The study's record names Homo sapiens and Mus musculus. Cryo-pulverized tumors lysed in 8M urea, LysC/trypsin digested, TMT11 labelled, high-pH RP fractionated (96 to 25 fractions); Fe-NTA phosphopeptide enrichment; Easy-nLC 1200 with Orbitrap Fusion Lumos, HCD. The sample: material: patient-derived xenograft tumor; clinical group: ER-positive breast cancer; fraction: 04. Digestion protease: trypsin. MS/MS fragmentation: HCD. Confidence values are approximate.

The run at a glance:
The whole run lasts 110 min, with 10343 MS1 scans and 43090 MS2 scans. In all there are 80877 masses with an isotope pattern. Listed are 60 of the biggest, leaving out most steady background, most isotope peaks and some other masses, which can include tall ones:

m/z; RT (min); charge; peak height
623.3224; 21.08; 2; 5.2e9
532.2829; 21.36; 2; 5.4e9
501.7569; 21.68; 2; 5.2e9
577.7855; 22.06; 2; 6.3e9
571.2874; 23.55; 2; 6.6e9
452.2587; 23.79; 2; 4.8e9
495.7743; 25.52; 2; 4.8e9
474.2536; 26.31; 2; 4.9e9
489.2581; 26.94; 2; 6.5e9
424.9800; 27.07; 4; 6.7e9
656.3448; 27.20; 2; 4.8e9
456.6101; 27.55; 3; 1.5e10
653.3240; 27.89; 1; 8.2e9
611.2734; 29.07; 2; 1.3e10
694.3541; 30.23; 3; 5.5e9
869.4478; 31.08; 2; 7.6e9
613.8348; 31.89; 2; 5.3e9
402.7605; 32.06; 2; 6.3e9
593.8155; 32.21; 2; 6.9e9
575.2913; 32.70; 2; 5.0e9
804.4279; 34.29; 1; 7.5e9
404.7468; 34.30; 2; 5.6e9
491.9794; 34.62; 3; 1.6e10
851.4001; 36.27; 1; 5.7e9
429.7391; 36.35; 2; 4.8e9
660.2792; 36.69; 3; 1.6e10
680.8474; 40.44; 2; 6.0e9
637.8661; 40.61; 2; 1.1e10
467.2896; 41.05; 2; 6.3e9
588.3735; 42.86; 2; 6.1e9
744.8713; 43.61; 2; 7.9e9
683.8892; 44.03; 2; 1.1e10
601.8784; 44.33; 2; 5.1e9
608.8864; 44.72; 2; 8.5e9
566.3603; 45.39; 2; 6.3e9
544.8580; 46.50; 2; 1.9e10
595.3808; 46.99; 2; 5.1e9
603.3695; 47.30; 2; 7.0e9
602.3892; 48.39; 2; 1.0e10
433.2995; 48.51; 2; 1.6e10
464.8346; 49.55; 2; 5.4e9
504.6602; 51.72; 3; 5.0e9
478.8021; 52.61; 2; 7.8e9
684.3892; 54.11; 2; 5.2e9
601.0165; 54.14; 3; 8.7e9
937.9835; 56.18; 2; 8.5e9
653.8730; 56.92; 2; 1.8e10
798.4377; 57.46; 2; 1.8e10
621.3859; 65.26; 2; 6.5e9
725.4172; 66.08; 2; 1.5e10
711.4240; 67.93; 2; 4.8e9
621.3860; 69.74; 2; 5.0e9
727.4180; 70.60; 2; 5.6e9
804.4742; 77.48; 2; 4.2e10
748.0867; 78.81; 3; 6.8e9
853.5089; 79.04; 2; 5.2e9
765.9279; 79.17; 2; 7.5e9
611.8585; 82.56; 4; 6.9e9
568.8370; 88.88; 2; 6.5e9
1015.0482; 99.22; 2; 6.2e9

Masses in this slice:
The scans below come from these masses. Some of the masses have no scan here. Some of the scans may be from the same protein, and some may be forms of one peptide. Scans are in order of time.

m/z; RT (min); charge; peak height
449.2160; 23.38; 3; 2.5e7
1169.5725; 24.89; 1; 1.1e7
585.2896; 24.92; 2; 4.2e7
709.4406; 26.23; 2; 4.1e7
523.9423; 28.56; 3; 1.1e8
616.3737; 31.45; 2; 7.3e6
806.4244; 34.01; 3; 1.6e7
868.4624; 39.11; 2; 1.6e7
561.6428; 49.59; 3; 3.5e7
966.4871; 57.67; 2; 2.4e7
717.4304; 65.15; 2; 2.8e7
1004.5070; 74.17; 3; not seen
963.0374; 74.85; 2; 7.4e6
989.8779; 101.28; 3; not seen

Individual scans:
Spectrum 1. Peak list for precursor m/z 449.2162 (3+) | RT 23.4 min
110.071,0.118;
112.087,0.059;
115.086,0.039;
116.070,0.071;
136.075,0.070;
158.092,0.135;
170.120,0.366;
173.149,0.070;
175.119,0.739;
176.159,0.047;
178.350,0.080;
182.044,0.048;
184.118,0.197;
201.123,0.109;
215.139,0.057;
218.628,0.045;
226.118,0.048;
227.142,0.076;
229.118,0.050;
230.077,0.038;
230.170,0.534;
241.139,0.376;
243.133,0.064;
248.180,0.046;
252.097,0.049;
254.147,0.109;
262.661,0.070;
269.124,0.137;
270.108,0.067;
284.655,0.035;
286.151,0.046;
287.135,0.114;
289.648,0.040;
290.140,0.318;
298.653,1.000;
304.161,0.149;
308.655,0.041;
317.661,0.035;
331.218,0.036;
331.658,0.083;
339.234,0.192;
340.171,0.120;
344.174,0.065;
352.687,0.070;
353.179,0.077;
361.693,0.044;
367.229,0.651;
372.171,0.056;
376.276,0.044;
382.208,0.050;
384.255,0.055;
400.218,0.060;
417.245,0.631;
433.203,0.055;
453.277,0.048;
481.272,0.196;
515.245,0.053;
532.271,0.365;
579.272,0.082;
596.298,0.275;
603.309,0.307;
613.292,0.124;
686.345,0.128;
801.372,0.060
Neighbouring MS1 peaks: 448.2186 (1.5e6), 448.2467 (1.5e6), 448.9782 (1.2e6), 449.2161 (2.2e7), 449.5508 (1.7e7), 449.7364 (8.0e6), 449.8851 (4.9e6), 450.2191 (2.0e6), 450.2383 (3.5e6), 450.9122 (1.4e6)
Annotated peaks: 175.119 -> y1 +R, 304.161 -> y2 +E, 417.245 -> y3 +L, 532.271 -> y4 +D, 603.309 -> y5 +A, 367.229 -> b1 +(+229.16)-H, 184.118 -> b1²⁺, 481.272 -> b2 +N, 241.139 -> b2²⁺, 596.298 -> b3 +D, 298.653 -> b3²⁺, 372.171 -> b4²⁺ +M(+15.99), 158.092 -> y1-NH3, 286.151 -> y2-H2O, 287.135 -> y2-NH3, 400.218 -> y3-NH3, 515.245 -> y4-NH3, 686.345 -> y6-CH4SO, 801.372 -> y7-CH4SO, 579.272 -> b3-NH3, 289.648 -> b3-H2O²⁺, 290.140 -> b3-NH3²⁺, 339.234 -> a1, 453.277 -> a2, 201.123 -> int DL-CO, 215.139 -> int LE-CO, 229.118 -> int DL, 230.077 -> int ND, 243.133 -> int LE, 110.071 -> H immonium, 112.087 -> R-NH3 immonium, 230.170 -> tag ion
Candidates:
- (+229.16)-HNDM(+15.99)ADLER, very high

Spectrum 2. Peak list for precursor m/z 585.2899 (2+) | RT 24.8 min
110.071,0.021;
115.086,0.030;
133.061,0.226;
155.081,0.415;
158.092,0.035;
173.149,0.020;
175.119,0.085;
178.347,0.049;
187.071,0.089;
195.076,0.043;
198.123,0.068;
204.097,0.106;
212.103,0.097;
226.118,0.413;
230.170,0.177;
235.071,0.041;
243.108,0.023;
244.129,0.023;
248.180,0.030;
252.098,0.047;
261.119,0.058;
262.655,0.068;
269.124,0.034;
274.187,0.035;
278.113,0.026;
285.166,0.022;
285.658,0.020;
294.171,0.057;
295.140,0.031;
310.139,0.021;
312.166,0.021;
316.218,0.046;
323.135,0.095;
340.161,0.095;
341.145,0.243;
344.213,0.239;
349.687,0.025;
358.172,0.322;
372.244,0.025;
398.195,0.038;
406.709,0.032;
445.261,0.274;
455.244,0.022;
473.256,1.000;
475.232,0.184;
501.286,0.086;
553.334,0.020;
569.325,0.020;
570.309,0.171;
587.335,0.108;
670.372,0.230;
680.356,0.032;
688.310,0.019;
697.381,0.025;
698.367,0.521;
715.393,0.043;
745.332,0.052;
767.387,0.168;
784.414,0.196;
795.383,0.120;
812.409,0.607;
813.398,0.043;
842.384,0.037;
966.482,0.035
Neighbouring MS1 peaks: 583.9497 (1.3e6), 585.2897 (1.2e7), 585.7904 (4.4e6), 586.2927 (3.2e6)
Annotated peaks: 133.061 -> y1 +N, 204.097 -> y2 +A, 261.119 -> y3 +G, 358.172 -> y4 +P, 344.213 -> b1 +(+229.16)-N, 473.256 -> b2 +E, 570.309 -> b3 +P, 698.367 -> b4 +Q, 812.409 -> b5 +N, 966.482 -> b7 +PG, 187.071 -> y2-NH3, 243.108 -> y3-H2O, 340.161 -> y4-H2O, 341.145 -> y4-NH3, 455.244 -> b2-H2O, 680.356 -> b4-H2O, 795.383 -> b5-NH3, 316.218 -> a1, 445.261 -> a2, 670.372 -> a4, 784.414 -> a5, 155.081 -> int PG, 198.123 -> int PQ-CO, 212.103 -> int NP, 226.118 -> int PQ, 269.124 -> int NPG, 230.170 -> tag ion
Candidates:
- (+229.16)-NEPQNPGAN, very high

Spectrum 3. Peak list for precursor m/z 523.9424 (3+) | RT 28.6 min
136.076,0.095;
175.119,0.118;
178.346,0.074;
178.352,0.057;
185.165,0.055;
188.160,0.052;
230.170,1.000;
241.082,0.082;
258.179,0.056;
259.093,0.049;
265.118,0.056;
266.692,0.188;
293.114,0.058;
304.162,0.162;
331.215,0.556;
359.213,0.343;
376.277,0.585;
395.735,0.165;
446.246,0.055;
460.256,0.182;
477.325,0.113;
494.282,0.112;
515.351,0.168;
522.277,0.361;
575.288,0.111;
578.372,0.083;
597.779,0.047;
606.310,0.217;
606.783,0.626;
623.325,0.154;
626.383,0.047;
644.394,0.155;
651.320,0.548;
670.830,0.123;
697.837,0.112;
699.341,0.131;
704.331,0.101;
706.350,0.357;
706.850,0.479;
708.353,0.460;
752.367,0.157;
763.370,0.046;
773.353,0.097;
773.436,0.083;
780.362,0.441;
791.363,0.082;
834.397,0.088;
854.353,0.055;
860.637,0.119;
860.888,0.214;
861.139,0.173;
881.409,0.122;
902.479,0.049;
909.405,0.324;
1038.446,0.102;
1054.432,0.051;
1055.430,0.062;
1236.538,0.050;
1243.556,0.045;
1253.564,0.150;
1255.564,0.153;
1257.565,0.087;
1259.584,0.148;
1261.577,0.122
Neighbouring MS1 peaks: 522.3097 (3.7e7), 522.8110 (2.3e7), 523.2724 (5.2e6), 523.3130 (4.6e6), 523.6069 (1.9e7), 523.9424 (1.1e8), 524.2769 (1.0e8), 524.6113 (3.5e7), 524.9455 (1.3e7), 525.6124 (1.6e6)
Annotated peaks: 376.277 -> y1 +K(+229.16), 266.692 -> y2²⁺ +R, 331.215 -> y3²⁺ +E, 395.735 -> y4²⁺ +E, 460.256 -> y5²⁺ +E, 606.310 -> y7²⁺ +YE, 359.213 -> b1 +(+229.16)-E, 522.277 -> b2 +Y, 651.320 -> b3 +E, 780.362 -> b4 +E, 909.405 -> b5 +E, 1038.446 -> b6 +E, 597.779 -> b7²⁺ +R, 515.351 -> y2-NH3, 258.179 -> y2-NH3²⁺, 644.394 -> y3-NH3, 773.436 -> y4-NH3, 902.479 -> y5-NH3, 494.282 -> a2, 623.325 -> a3, 752.367 -> a4, 881.409 -> a5, 241.082 -> int EE-H2O, 259.093 -> int EE, 265.118 -> int YE-CO, 293.114 -> int YE, 136.076 -> Y immonium, 230.170 -> tag ion
Candidates:
- (+229.16)-EYEEEERK(+229.16), very high

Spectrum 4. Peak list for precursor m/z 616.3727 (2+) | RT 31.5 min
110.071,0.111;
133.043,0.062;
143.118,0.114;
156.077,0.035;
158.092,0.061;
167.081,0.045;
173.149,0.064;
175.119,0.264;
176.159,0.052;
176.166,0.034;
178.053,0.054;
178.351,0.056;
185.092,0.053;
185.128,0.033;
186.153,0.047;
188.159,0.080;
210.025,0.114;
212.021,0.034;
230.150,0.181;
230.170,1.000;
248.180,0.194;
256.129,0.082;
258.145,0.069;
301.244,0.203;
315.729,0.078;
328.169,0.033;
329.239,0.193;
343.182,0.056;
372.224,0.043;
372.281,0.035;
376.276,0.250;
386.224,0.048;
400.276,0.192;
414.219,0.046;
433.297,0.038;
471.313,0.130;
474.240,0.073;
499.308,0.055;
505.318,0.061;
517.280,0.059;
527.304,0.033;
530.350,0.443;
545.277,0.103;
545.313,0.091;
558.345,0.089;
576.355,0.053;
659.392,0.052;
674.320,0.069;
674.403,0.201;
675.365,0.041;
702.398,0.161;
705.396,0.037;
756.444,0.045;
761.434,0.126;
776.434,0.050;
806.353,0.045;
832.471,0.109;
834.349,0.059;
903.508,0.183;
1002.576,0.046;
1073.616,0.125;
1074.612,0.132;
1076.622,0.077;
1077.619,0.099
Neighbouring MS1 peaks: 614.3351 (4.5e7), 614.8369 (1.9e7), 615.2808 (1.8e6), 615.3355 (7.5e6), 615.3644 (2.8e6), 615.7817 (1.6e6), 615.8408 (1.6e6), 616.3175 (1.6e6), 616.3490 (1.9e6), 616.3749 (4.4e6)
Annotated peaks: 376.276 -> y1 +K(+229.16), 433.297 -> y2 +G, 530.350 -> y3 +P, 674.403 -> y5 +GS, 761.434 -> y6 +S, 832.471 -> y7 +A, 903.508 -> y8 +A, 329.239 -> b1 +(+229.16)-V, 400.276 -> b2 +A, 471.313 -> b3 +A, 558.345 -> b4 +S, 702.398 -> b6 +GS, 301.244 -> a1, 372.281 -> a2, 230.170 -> tag ion
Candidates:
- (+229.16)-VAASGSPGK(+229.16), very high

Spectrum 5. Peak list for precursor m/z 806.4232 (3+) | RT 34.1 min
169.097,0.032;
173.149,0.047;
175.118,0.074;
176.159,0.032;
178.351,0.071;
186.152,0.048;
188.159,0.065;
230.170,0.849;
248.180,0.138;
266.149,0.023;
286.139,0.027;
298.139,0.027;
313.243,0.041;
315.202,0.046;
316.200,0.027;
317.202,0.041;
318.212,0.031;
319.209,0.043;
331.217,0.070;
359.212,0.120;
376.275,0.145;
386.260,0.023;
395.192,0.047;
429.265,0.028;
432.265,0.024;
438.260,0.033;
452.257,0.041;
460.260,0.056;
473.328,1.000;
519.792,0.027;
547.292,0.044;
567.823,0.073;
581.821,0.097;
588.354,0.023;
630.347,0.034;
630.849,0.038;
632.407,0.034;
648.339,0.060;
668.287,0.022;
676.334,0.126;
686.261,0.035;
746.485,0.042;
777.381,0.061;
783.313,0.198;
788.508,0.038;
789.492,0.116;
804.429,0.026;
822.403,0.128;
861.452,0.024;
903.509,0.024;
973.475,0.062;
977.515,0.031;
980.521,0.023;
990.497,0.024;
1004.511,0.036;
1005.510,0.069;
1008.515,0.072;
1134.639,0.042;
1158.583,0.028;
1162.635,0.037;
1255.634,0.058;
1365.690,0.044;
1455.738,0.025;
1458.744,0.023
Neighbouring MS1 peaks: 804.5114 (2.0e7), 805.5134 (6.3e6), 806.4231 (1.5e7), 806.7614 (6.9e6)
Annotated peaks: 376.275 -> y1 +K(+229.16), 473.328 -> y2 +P, 588.354 -> y3 +D, 804.429 -> y5 +SE, 861.452 -> y6 +G, 990.497 -> y7 +E, 1158.583 -> y9 +PA, 1255.634 -> y10 +P, 359.212 -> b1 +(+229.16)-E, 460.260 -> b2 +T, 547.292 -> b3 +S, 676.334 -> b4 +E, 1162.635 -> b6 +EK(+229.16), 581.821 -> b6²⁺, 630.347 -> b7²⁺ +P, 973.475 -> y7-NH3, 331.217 -> a1, 432.265 -> a2, 648.339 -> a4, 1134.639 -> a6, 266.149 -> int PPA, 298.139 -> int PAE, 395.192 -> int PPAE, 230.170 -> tag ion, 630.849 -> b7²⁺ iso1
Candidates:
- (+229.16)-ETSEEK(+229.16)PPAEGSEDPK(+229.16), very high

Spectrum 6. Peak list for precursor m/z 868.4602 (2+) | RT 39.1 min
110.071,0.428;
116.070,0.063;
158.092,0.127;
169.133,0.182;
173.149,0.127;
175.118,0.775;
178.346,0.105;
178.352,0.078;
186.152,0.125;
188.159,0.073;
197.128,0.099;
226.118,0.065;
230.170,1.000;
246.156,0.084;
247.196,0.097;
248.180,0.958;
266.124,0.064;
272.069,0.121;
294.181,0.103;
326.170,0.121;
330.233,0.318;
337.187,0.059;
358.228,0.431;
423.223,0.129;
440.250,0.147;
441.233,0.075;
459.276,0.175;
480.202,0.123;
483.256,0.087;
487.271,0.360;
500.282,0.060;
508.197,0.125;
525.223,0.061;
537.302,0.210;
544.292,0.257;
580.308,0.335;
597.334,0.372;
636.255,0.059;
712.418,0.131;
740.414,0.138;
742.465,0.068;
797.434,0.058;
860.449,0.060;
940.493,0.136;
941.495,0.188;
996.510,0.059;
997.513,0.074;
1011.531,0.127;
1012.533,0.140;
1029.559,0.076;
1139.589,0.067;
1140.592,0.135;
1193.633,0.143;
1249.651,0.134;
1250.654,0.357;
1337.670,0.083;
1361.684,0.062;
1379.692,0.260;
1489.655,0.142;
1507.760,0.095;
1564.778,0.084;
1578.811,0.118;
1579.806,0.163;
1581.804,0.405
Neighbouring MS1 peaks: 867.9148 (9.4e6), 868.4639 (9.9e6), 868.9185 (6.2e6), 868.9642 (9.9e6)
Annotated peaks: 175.118 -> y1 +R, 500.282 -> y4 +PVE, 597.334 -> y5 +P, 996.510 -> y9, 1249.651 -> y12 +GPV, 358.228 -> b1 +(+229.16)-Q, 487.271 -> b2 +E, 544.292 -> b3 +G, 740.414 -> b5 +PV, 940.493 -> b7 +EA, 1011.531 -> b8 +A, 1139.589 -> b9 +Q, 158.092 -> y1-NH3, 483.256 -> y4-NH3, 580.308 -> y5-NH3, 330.233 -> a1, 459.276 -> a2, 712.418 -> a5, 294.181 -> int PPV, 326.170 -> int PVE, 423.223 -> int PPVE, 230.170 -> tag ion, 1012.533 -> b8 iso1
Candidates:
- (+229.16)-QEGPVEAAQPPVER, very high

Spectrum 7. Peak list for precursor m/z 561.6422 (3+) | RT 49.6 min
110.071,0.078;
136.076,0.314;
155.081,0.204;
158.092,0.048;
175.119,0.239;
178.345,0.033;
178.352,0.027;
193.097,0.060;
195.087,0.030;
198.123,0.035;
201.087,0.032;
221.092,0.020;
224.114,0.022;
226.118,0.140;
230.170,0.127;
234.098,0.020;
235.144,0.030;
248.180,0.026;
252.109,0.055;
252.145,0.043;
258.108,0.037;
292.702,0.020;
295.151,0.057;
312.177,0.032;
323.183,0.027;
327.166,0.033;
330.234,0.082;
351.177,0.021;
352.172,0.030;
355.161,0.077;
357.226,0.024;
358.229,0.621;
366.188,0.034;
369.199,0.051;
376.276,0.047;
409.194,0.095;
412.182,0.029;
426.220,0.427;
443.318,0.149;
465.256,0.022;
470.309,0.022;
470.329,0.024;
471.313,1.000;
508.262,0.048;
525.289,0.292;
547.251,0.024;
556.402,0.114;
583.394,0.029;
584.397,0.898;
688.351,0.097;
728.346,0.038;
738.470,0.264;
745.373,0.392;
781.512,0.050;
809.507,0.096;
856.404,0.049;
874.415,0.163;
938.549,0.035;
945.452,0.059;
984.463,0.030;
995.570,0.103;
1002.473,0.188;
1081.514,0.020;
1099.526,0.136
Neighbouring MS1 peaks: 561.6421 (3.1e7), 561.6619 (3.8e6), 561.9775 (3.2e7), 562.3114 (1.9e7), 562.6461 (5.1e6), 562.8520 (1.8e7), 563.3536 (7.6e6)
Annotated peaks: 175.119 -> y1 +R, 312.177 -> y2 +H, 369.199 -> y3 +G, 426.220 -> y4 +G, 525.289 -> y5 +V, 688.351 -> y6 +Y, 745.373 -> y7 +G, 874.415 -> y8 +E, 945.452 -> y9 +A, 1002.473 -> y10 +G, 1099.526 -> y11 +P, 358.229 -> b1 +(+229.16)-Q, 471.313 -> b2 +L, 584.397 -> b3 +L, 738.470 -> b5 +PG, 809.507 -> b6 +A, 938.549 -> b7 +E, 995.570 -> b8 +G, 158.092 -> y1-NH3, 295.151 -> y2-NH3, 352.172 -> y3-NH3, 409.194 -> y4-NH3, 508.262 -> y5-NH3, 728.346 -> y7-NH3, 856.404 -> y8-H2O, 984.463 -> y10-H2O, 1081.514 -> y11-H2O, 330.234 -> a1, 443.318 -> a2, 556.402 -> a3, 781.512 -> a6, 155.081 -> int PG, 193.097 -> int GY-CO, 195.087 -> int GH, 201.087 -> int AE, 221.092 -> int GY, 226.118 -> int PGA, 252.109 -> int GGH, 258.108 -> int GAE, 351.177 -> int VGGH, 355.161 -> int PGAE, 412.182 -> int PGAEG, 110.071 -> H immonium, 136.076 -> Y immonium, 230.170 -> tag ion
Candidates:
- (+229.16)-QLLPGAEGYVGGHR, very high

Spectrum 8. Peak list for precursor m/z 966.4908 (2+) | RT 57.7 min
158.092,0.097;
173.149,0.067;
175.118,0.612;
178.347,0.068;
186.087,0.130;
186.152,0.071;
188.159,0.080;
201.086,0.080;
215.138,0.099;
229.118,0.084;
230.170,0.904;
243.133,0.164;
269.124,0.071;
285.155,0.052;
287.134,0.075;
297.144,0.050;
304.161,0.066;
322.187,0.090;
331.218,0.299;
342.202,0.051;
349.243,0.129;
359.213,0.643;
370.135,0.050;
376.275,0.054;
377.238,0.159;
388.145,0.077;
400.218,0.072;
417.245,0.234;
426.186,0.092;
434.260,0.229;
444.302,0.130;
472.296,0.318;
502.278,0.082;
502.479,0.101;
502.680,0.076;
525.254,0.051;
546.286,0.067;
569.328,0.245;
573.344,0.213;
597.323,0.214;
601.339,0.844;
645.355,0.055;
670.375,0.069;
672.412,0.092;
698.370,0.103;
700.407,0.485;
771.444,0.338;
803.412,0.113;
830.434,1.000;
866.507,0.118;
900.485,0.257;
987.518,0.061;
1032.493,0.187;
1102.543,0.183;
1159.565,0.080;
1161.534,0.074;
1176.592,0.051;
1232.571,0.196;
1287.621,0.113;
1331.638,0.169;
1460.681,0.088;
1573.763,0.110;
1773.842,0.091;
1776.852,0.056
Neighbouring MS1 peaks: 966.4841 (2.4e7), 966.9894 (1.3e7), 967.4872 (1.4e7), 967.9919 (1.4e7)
Annotated peaks: 175.118 -> y1 +R, 304.161 -> y2 +E, 417.245 -> y3 +L, 546.286 -> y4 +E, 645.355 -> y5 +V, 830.434 -> y7 +GQ, 1032.493 -> y9 +SD, 1161.534 -> y10 +E, 1232.571 -> y11 +A, 1331.638 -> y12 +V, 1460.681 -> y13 +E, 1573.763 -> y14 +L, 359.213 -> b1 +(+229.16)-E, 472.296 -> b2 +L, 601.339 -> b3 +E, 700.407 -> b4 +V, 771.444 -> b5 +A, 900.485 -> b6 +E, 987.518 -> b7 +S, 1102.543 -> b8 +D, 1159.565 -> b9 +G, 1287.621 -> b10 +Q, 158.092 -> y1-NH3, 287.134 -> y2-NH3, 400.218 -> y3-NH3, 331.218 -> a1, 444.302 -> a2, 573.344 -> a3, 672.412 -> a4, 186.087 -> int GQ, 201.086 -> int AE, 215.138 -> int LE-CO, 229.118 -> int EV, 243.133 -> int LE, 285.155 -> int GQV, 342.202 -> int LEV, 388.145 -> int SDGQ, 230.170 -> tag ion
Candidates:
- (+229.16)-ELEVAESDGQVELER, very high

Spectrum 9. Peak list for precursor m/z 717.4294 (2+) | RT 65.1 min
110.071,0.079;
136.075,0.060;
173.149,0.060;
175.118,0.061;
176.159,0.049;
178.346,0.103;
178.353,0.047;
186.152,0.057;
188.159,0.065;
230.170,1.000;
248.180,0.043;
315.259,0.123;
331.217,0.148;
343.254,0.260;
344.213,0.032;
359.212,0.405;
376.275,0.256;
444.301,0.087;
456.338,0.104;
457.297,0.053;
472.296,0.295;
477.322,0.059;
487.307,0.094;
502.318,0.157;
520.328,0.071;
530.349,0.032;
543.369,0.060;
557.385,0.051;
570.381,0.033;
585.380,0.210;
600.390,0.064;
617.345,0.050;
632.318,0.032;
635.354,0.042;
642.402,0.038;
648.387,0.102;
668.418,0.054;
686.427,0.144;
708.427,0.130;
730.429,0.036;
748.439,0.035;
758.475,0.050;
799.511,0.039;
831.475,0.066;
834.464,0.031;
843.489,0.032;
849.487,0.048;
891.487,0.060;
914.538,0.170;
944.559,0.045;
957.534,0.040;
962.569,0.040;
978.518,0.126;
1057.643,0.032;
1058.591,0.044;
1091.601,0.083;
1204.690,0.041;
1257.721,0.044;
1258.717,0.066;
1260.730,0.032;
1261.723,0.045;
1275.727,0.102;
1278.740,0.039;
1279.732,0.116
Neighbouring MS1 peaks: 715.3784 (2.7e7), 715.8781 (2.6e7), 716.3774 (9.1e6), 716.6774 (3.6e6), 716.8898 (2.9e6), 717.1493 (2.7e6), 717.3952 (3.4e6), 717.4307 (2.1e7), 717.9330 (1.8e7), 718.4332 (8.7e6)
Annotated peaks: 376.275 -> y1 +K(+229.16), 520.328 -> y3 +GS, 635.354 -> y4 +D, 748.439 -> y5 +L, 343.254 -> b1 +(+229.16)-I, 456.338 -> b2 +L, 557.385 -> b3 +T, 686.427 -> b4 +E, 799.511 -> b5 +L, 914.538 -> b6 +D, 1058.591 -> b8 +GS, 502.318 -> y3-H2O, 617.345 -> y4-H2O, 730.429 -> y5-H2O, 668.418 -> b4-H2O, 315.259 -> a1, 708.427 -> precursor-H2O²⁺, 230.170 -> tag ion
Candidates:
- (+229.16)-ILTELDGSK(+229.16), very high

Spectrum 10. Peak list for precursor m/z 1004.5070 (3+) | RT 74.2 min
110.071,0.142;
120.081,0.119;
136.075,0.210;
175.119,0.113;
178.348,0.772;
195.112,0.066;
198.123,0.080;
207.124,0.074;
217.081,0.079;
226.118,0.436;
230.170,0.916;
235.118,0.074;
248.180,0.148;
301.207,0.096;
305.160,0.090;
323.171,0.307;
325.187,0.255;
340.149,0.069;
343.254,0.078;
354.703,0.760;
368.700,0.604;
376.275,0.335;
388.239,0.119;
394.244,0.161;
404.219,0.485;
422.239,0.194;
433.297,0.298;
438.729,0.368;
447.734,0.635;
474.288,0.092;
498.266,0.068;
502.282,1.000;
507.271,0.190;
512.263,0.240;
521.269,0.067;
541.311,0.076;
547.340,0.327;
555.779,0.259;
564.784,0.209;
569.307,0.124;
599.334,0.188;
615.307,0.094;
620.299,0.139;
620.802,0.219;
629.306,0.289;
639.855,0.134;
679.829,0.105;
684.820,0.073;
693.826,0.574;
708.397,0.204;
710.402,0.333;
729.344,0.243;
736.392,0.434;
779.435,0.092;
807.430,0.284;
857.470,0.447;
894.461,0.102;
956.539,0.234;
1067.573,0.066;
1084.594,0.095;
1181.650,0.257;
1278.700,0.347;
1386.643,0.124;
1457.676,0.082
Annotated peaks: 376.275 -> y1 +K(+229.16), 433.297 -> y2 +G, 547.340 -> y3 +N, 710.402 -> y4 +Y, 857.470 -> y5 +F, 956.539 -> y6 +V, 1084.594 -> y7 +Q, 1181.650 -> y8 +P, 1278.700 -> y9 +P, 639.855 -> y9²⁺, 301.207 -> b1 +(+229.16)-A, 388.239 -> b2 +S, 502.282 -> b3 +N, 599.334 -> b4 +P, 736.392 -> b5 +H, 368.700 -> b5²⁺, 807.430 -> b6 +A, 404.219 -> b6²⁺, 894.461 -> b7 +S, 447.734 -> b7²⁺, 521.269 -> b8²⁺ +F, 564.784 -> b9²⁺ +S, 629.306 -> b10²⁺ +E, 1386.643 -> b11 +E, 693.826 -> b11²⁺, 1457.676 -> b12 +A, 729.344 -> b12²⁺, 1067.573 -> y7-NH3, 438.729 -> b7-H2O²⁺, 512.263 -> b8-H2O²⁺, 555.779 -> b9-H2O²⁺, 620.299 -> b10-H2O²⁺, 684.820 -> b11-H2O²⁺, 474.288 -> a3, 708.397 -> a5, 779.435 -> a6, 195.112 -> int PP, 198.123 -> int PQ-CO, 207.124 -> int PH-CO, 217.081 -> int SE, 226.118 -> int PQ, 235.118 -> int PH, 323.171 -> int PPQ, 325.187 -> int PQV, 422.239 -> int PPQV, 569.307 -> int PPQVF, 110.071 -> H immonium, 120.081 -> F immonium, 136.075 -> Y immonium, 230.170 -> tag ion
Candidates:
- (+229.16)-ASNPHASFSEEAYIPPQVFYNGK(+229.16), high

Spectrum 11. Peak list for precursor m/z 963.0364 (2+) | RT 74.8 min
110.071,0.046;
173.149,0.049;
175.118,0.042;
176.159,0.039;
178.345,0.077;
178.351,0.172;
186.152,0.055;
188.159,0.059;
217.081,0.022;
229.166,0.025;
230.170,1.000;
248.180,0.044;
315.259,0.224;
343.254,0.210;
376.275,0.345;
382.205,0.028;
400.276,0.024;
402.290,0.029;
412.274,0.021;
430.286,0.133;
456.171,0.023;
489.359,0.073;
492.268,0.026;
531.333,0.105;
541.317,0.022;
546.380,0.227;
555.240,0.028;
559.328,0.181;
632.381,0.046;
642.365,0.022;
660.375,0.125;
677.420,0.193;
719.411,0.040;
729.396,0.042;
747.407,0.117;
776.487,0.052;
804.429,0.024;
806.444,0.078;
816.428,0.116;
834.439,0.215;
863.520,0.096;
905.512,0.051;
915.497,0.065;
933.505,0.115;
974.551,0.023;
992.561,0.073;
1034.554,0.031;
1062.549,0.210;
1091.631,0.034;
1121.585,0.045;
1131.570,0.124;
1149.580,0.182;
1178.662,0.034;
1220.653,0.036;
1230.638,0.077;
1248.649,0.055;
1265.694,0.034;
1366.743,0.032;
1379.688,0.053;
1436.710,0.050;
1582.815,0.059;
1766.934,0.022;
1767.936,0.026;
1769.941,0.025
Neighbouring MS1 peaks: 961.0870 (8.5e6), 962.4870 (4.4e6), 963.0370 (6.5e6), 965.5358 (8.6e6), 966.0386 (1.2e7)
Annotated peaks: 376.275 -> y1 +K(+229.16), 489.359 -> y2 +I, 546.380 -> y3 +G, 677.420 -> y4 +M, 776.487 -> y5 +V, 863.520 -> y6 +S, 992.561 -> y7 +E, 1091.631 -> y8 +V, 1178.662 -> y9 +S, 1265.694 -> y10 +S, 1366.743 -> y11 +T, 1582.815 -> y13 +SE, 343.254 -> b1 +(+229.16)-I, 430.286 -> b2 +S, 559.328 -> b3 +E, 660.375 -> b4 +T, 747.407 -> b5 +S, 834.439 -> b6 +S, 933.505 -> b7 +V, 1062.549 -> b8 +E, 1149.580 -> b9 +S, 1248.649 -> b10 +V, 1379.688 -> b11 +M, 1436.710 -> b12 +G, 974.551 -> y7-H2O, 412.274 -> b2-H2O, 541.317 -> b3-H2O, 642.365 -> b4-H2O, 729.396 -> b5-H2O, 816.428 -> b6-H2O, 915.497 -> b7-H2O, 1131.570 -> b9-H2O, 1230.638 -> b10-H2O, 315.259 -> a1, 402.290 -> a2, 531.333 -> a3, 632.381 -> a4, 719.411 -> a5, 806.444 -> a6, 905.512 -> a7, 1034.554 -> a8, 1121.585 -> a9, 1220.653 -> a10, 217.081 -> int SE, 230.170 -> tag ion
Candidates:
- (+229.16)-ISETSSVESVMGIK(+229.16), very high

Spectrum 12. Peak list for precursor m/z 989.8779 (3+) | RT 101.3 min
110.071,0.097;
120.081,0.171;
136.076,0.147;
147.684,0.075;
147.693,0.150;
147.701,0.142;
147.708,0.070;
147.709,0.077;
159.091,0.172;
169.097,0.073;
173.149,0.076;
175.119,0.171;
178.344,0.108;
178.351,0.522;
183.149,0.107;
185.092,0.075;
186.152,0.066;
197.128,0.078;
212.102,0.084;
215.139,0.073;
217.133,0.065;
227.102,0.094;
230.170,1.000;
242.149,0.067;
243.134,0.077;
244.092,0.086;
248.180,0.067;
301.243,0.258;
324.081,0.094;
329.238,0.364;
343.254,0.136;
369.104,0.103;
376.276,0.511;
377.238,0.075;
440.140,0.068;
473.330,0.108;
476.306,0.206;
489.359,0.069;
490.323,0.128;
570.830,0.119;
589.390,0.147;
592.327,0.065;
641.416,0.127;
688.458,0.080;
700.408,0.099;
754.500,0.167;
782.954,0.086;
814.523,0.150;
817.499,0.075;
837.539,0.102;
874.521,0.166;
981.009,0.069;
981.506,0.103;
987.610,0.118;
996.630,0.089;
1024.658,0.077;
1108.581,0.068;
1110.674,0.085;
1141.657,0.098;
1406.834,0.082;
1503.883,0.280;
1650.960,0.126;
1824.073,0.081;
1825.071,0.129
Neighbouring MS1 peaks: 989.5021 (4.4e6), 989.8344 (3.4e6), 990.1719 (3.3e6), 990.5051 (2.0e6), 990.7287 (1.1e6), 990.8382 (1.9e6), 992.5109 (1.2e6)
Annotated peaks: 376.276 -> y1 +K(+229.16), 814.523 -> y5, 1024.658 -> y7 +PL, 377.238 -> b1 +(+229.16)-F, 490.323 -> b2 +I, 589.390 -> b3 +V, 688.458 -> b4 +V, 817.499 -> b5 +E, 874.521 -> b6 +G, 987.610 -> b7 +L, 120.081 -> F immonium, 136.076 -> Y immonium, 230.170 -> tag ion
Candidates:
- (+229.16)-FIVVEGLYM(+15.99)NTGTIC(+57.02)PLPELVK(+229.16), high

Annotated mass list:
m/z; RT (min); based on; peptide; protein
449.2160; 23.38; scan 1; (+229.16)-HNDM(+15.99)ADLER; SPTLC1
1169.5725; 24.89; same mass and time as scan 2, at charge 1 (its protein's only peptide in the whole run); (+229.16)-NEPQNPGAN; RAB5A (rests on one peptide)
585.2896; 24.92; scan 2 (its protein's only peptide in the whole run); (+229.16)-NEPQNPGAN; RAB5A (rests on one peptide)
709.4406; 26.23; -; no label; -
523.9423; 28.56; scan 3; (+229.16)-EYEEEERK(+229.16); Cdc37
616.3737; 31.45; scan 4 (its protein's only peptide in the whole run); (+229.16)-VAASGSPGK(+229.16); Zc3hav1 (rests on one peptide)
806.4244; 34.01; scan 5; (+229.16)-ETSEEK(+229.16)PPAEGSEDPK(+229.16); TEX2
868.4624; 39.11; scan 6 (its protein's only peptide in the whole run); (+229.16)-QEGPVEAAQPPVER; CRACD (rests on one peptide)
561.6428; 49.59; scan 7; (+229.16)-QLLPGAEGYVGGHR; TEX2
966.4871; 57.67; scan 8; (+229.16)-ELEVAESDGQVELER; Cdc37
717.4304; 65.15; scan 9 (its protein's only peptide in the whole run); (+229.16)-ILTELDGSK(+229.16); Spag1 (rests on one peptide)
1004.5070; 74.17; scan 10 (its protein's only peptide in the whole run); (+229.16)-ASNPHASFSEEAYIPPQVFYNGK(+229.16); RNF123 (rests on one peptide)
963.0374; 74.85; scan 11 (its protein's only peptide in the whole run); (+229.16)-ISETSSVESVMGIK(+229.16); TGIF1 (rests on one peptide)
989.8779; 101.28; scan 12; (+229.16)-FIVVEGLYM(+15.99)NTGTIC(+57.02)PLPELVK(+229.16); SPTLC1

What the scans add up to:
- Scans 1 and 12: 2 peptides of Serine palmitoyltransferase 1 (SPTLC1, O15269, Homo sapiens). These scans cover residues 211-219 and 241-262 of its 473 residues.
- Scans 3 and 8: 2 peptides of Hsp90 co-chaperone Cdc37 (Cdc37, Q61081, Mus musculus). These scans cover residues 70-84 and 278-285 of its 379 residues.
- Scans 5 and 7: 2 peptides of Testis-expressed protein 2 (TEX2, Q8IWB9, Homo sapiens). These scans cover residues 654-669 and 970-983 of its 1127 residues.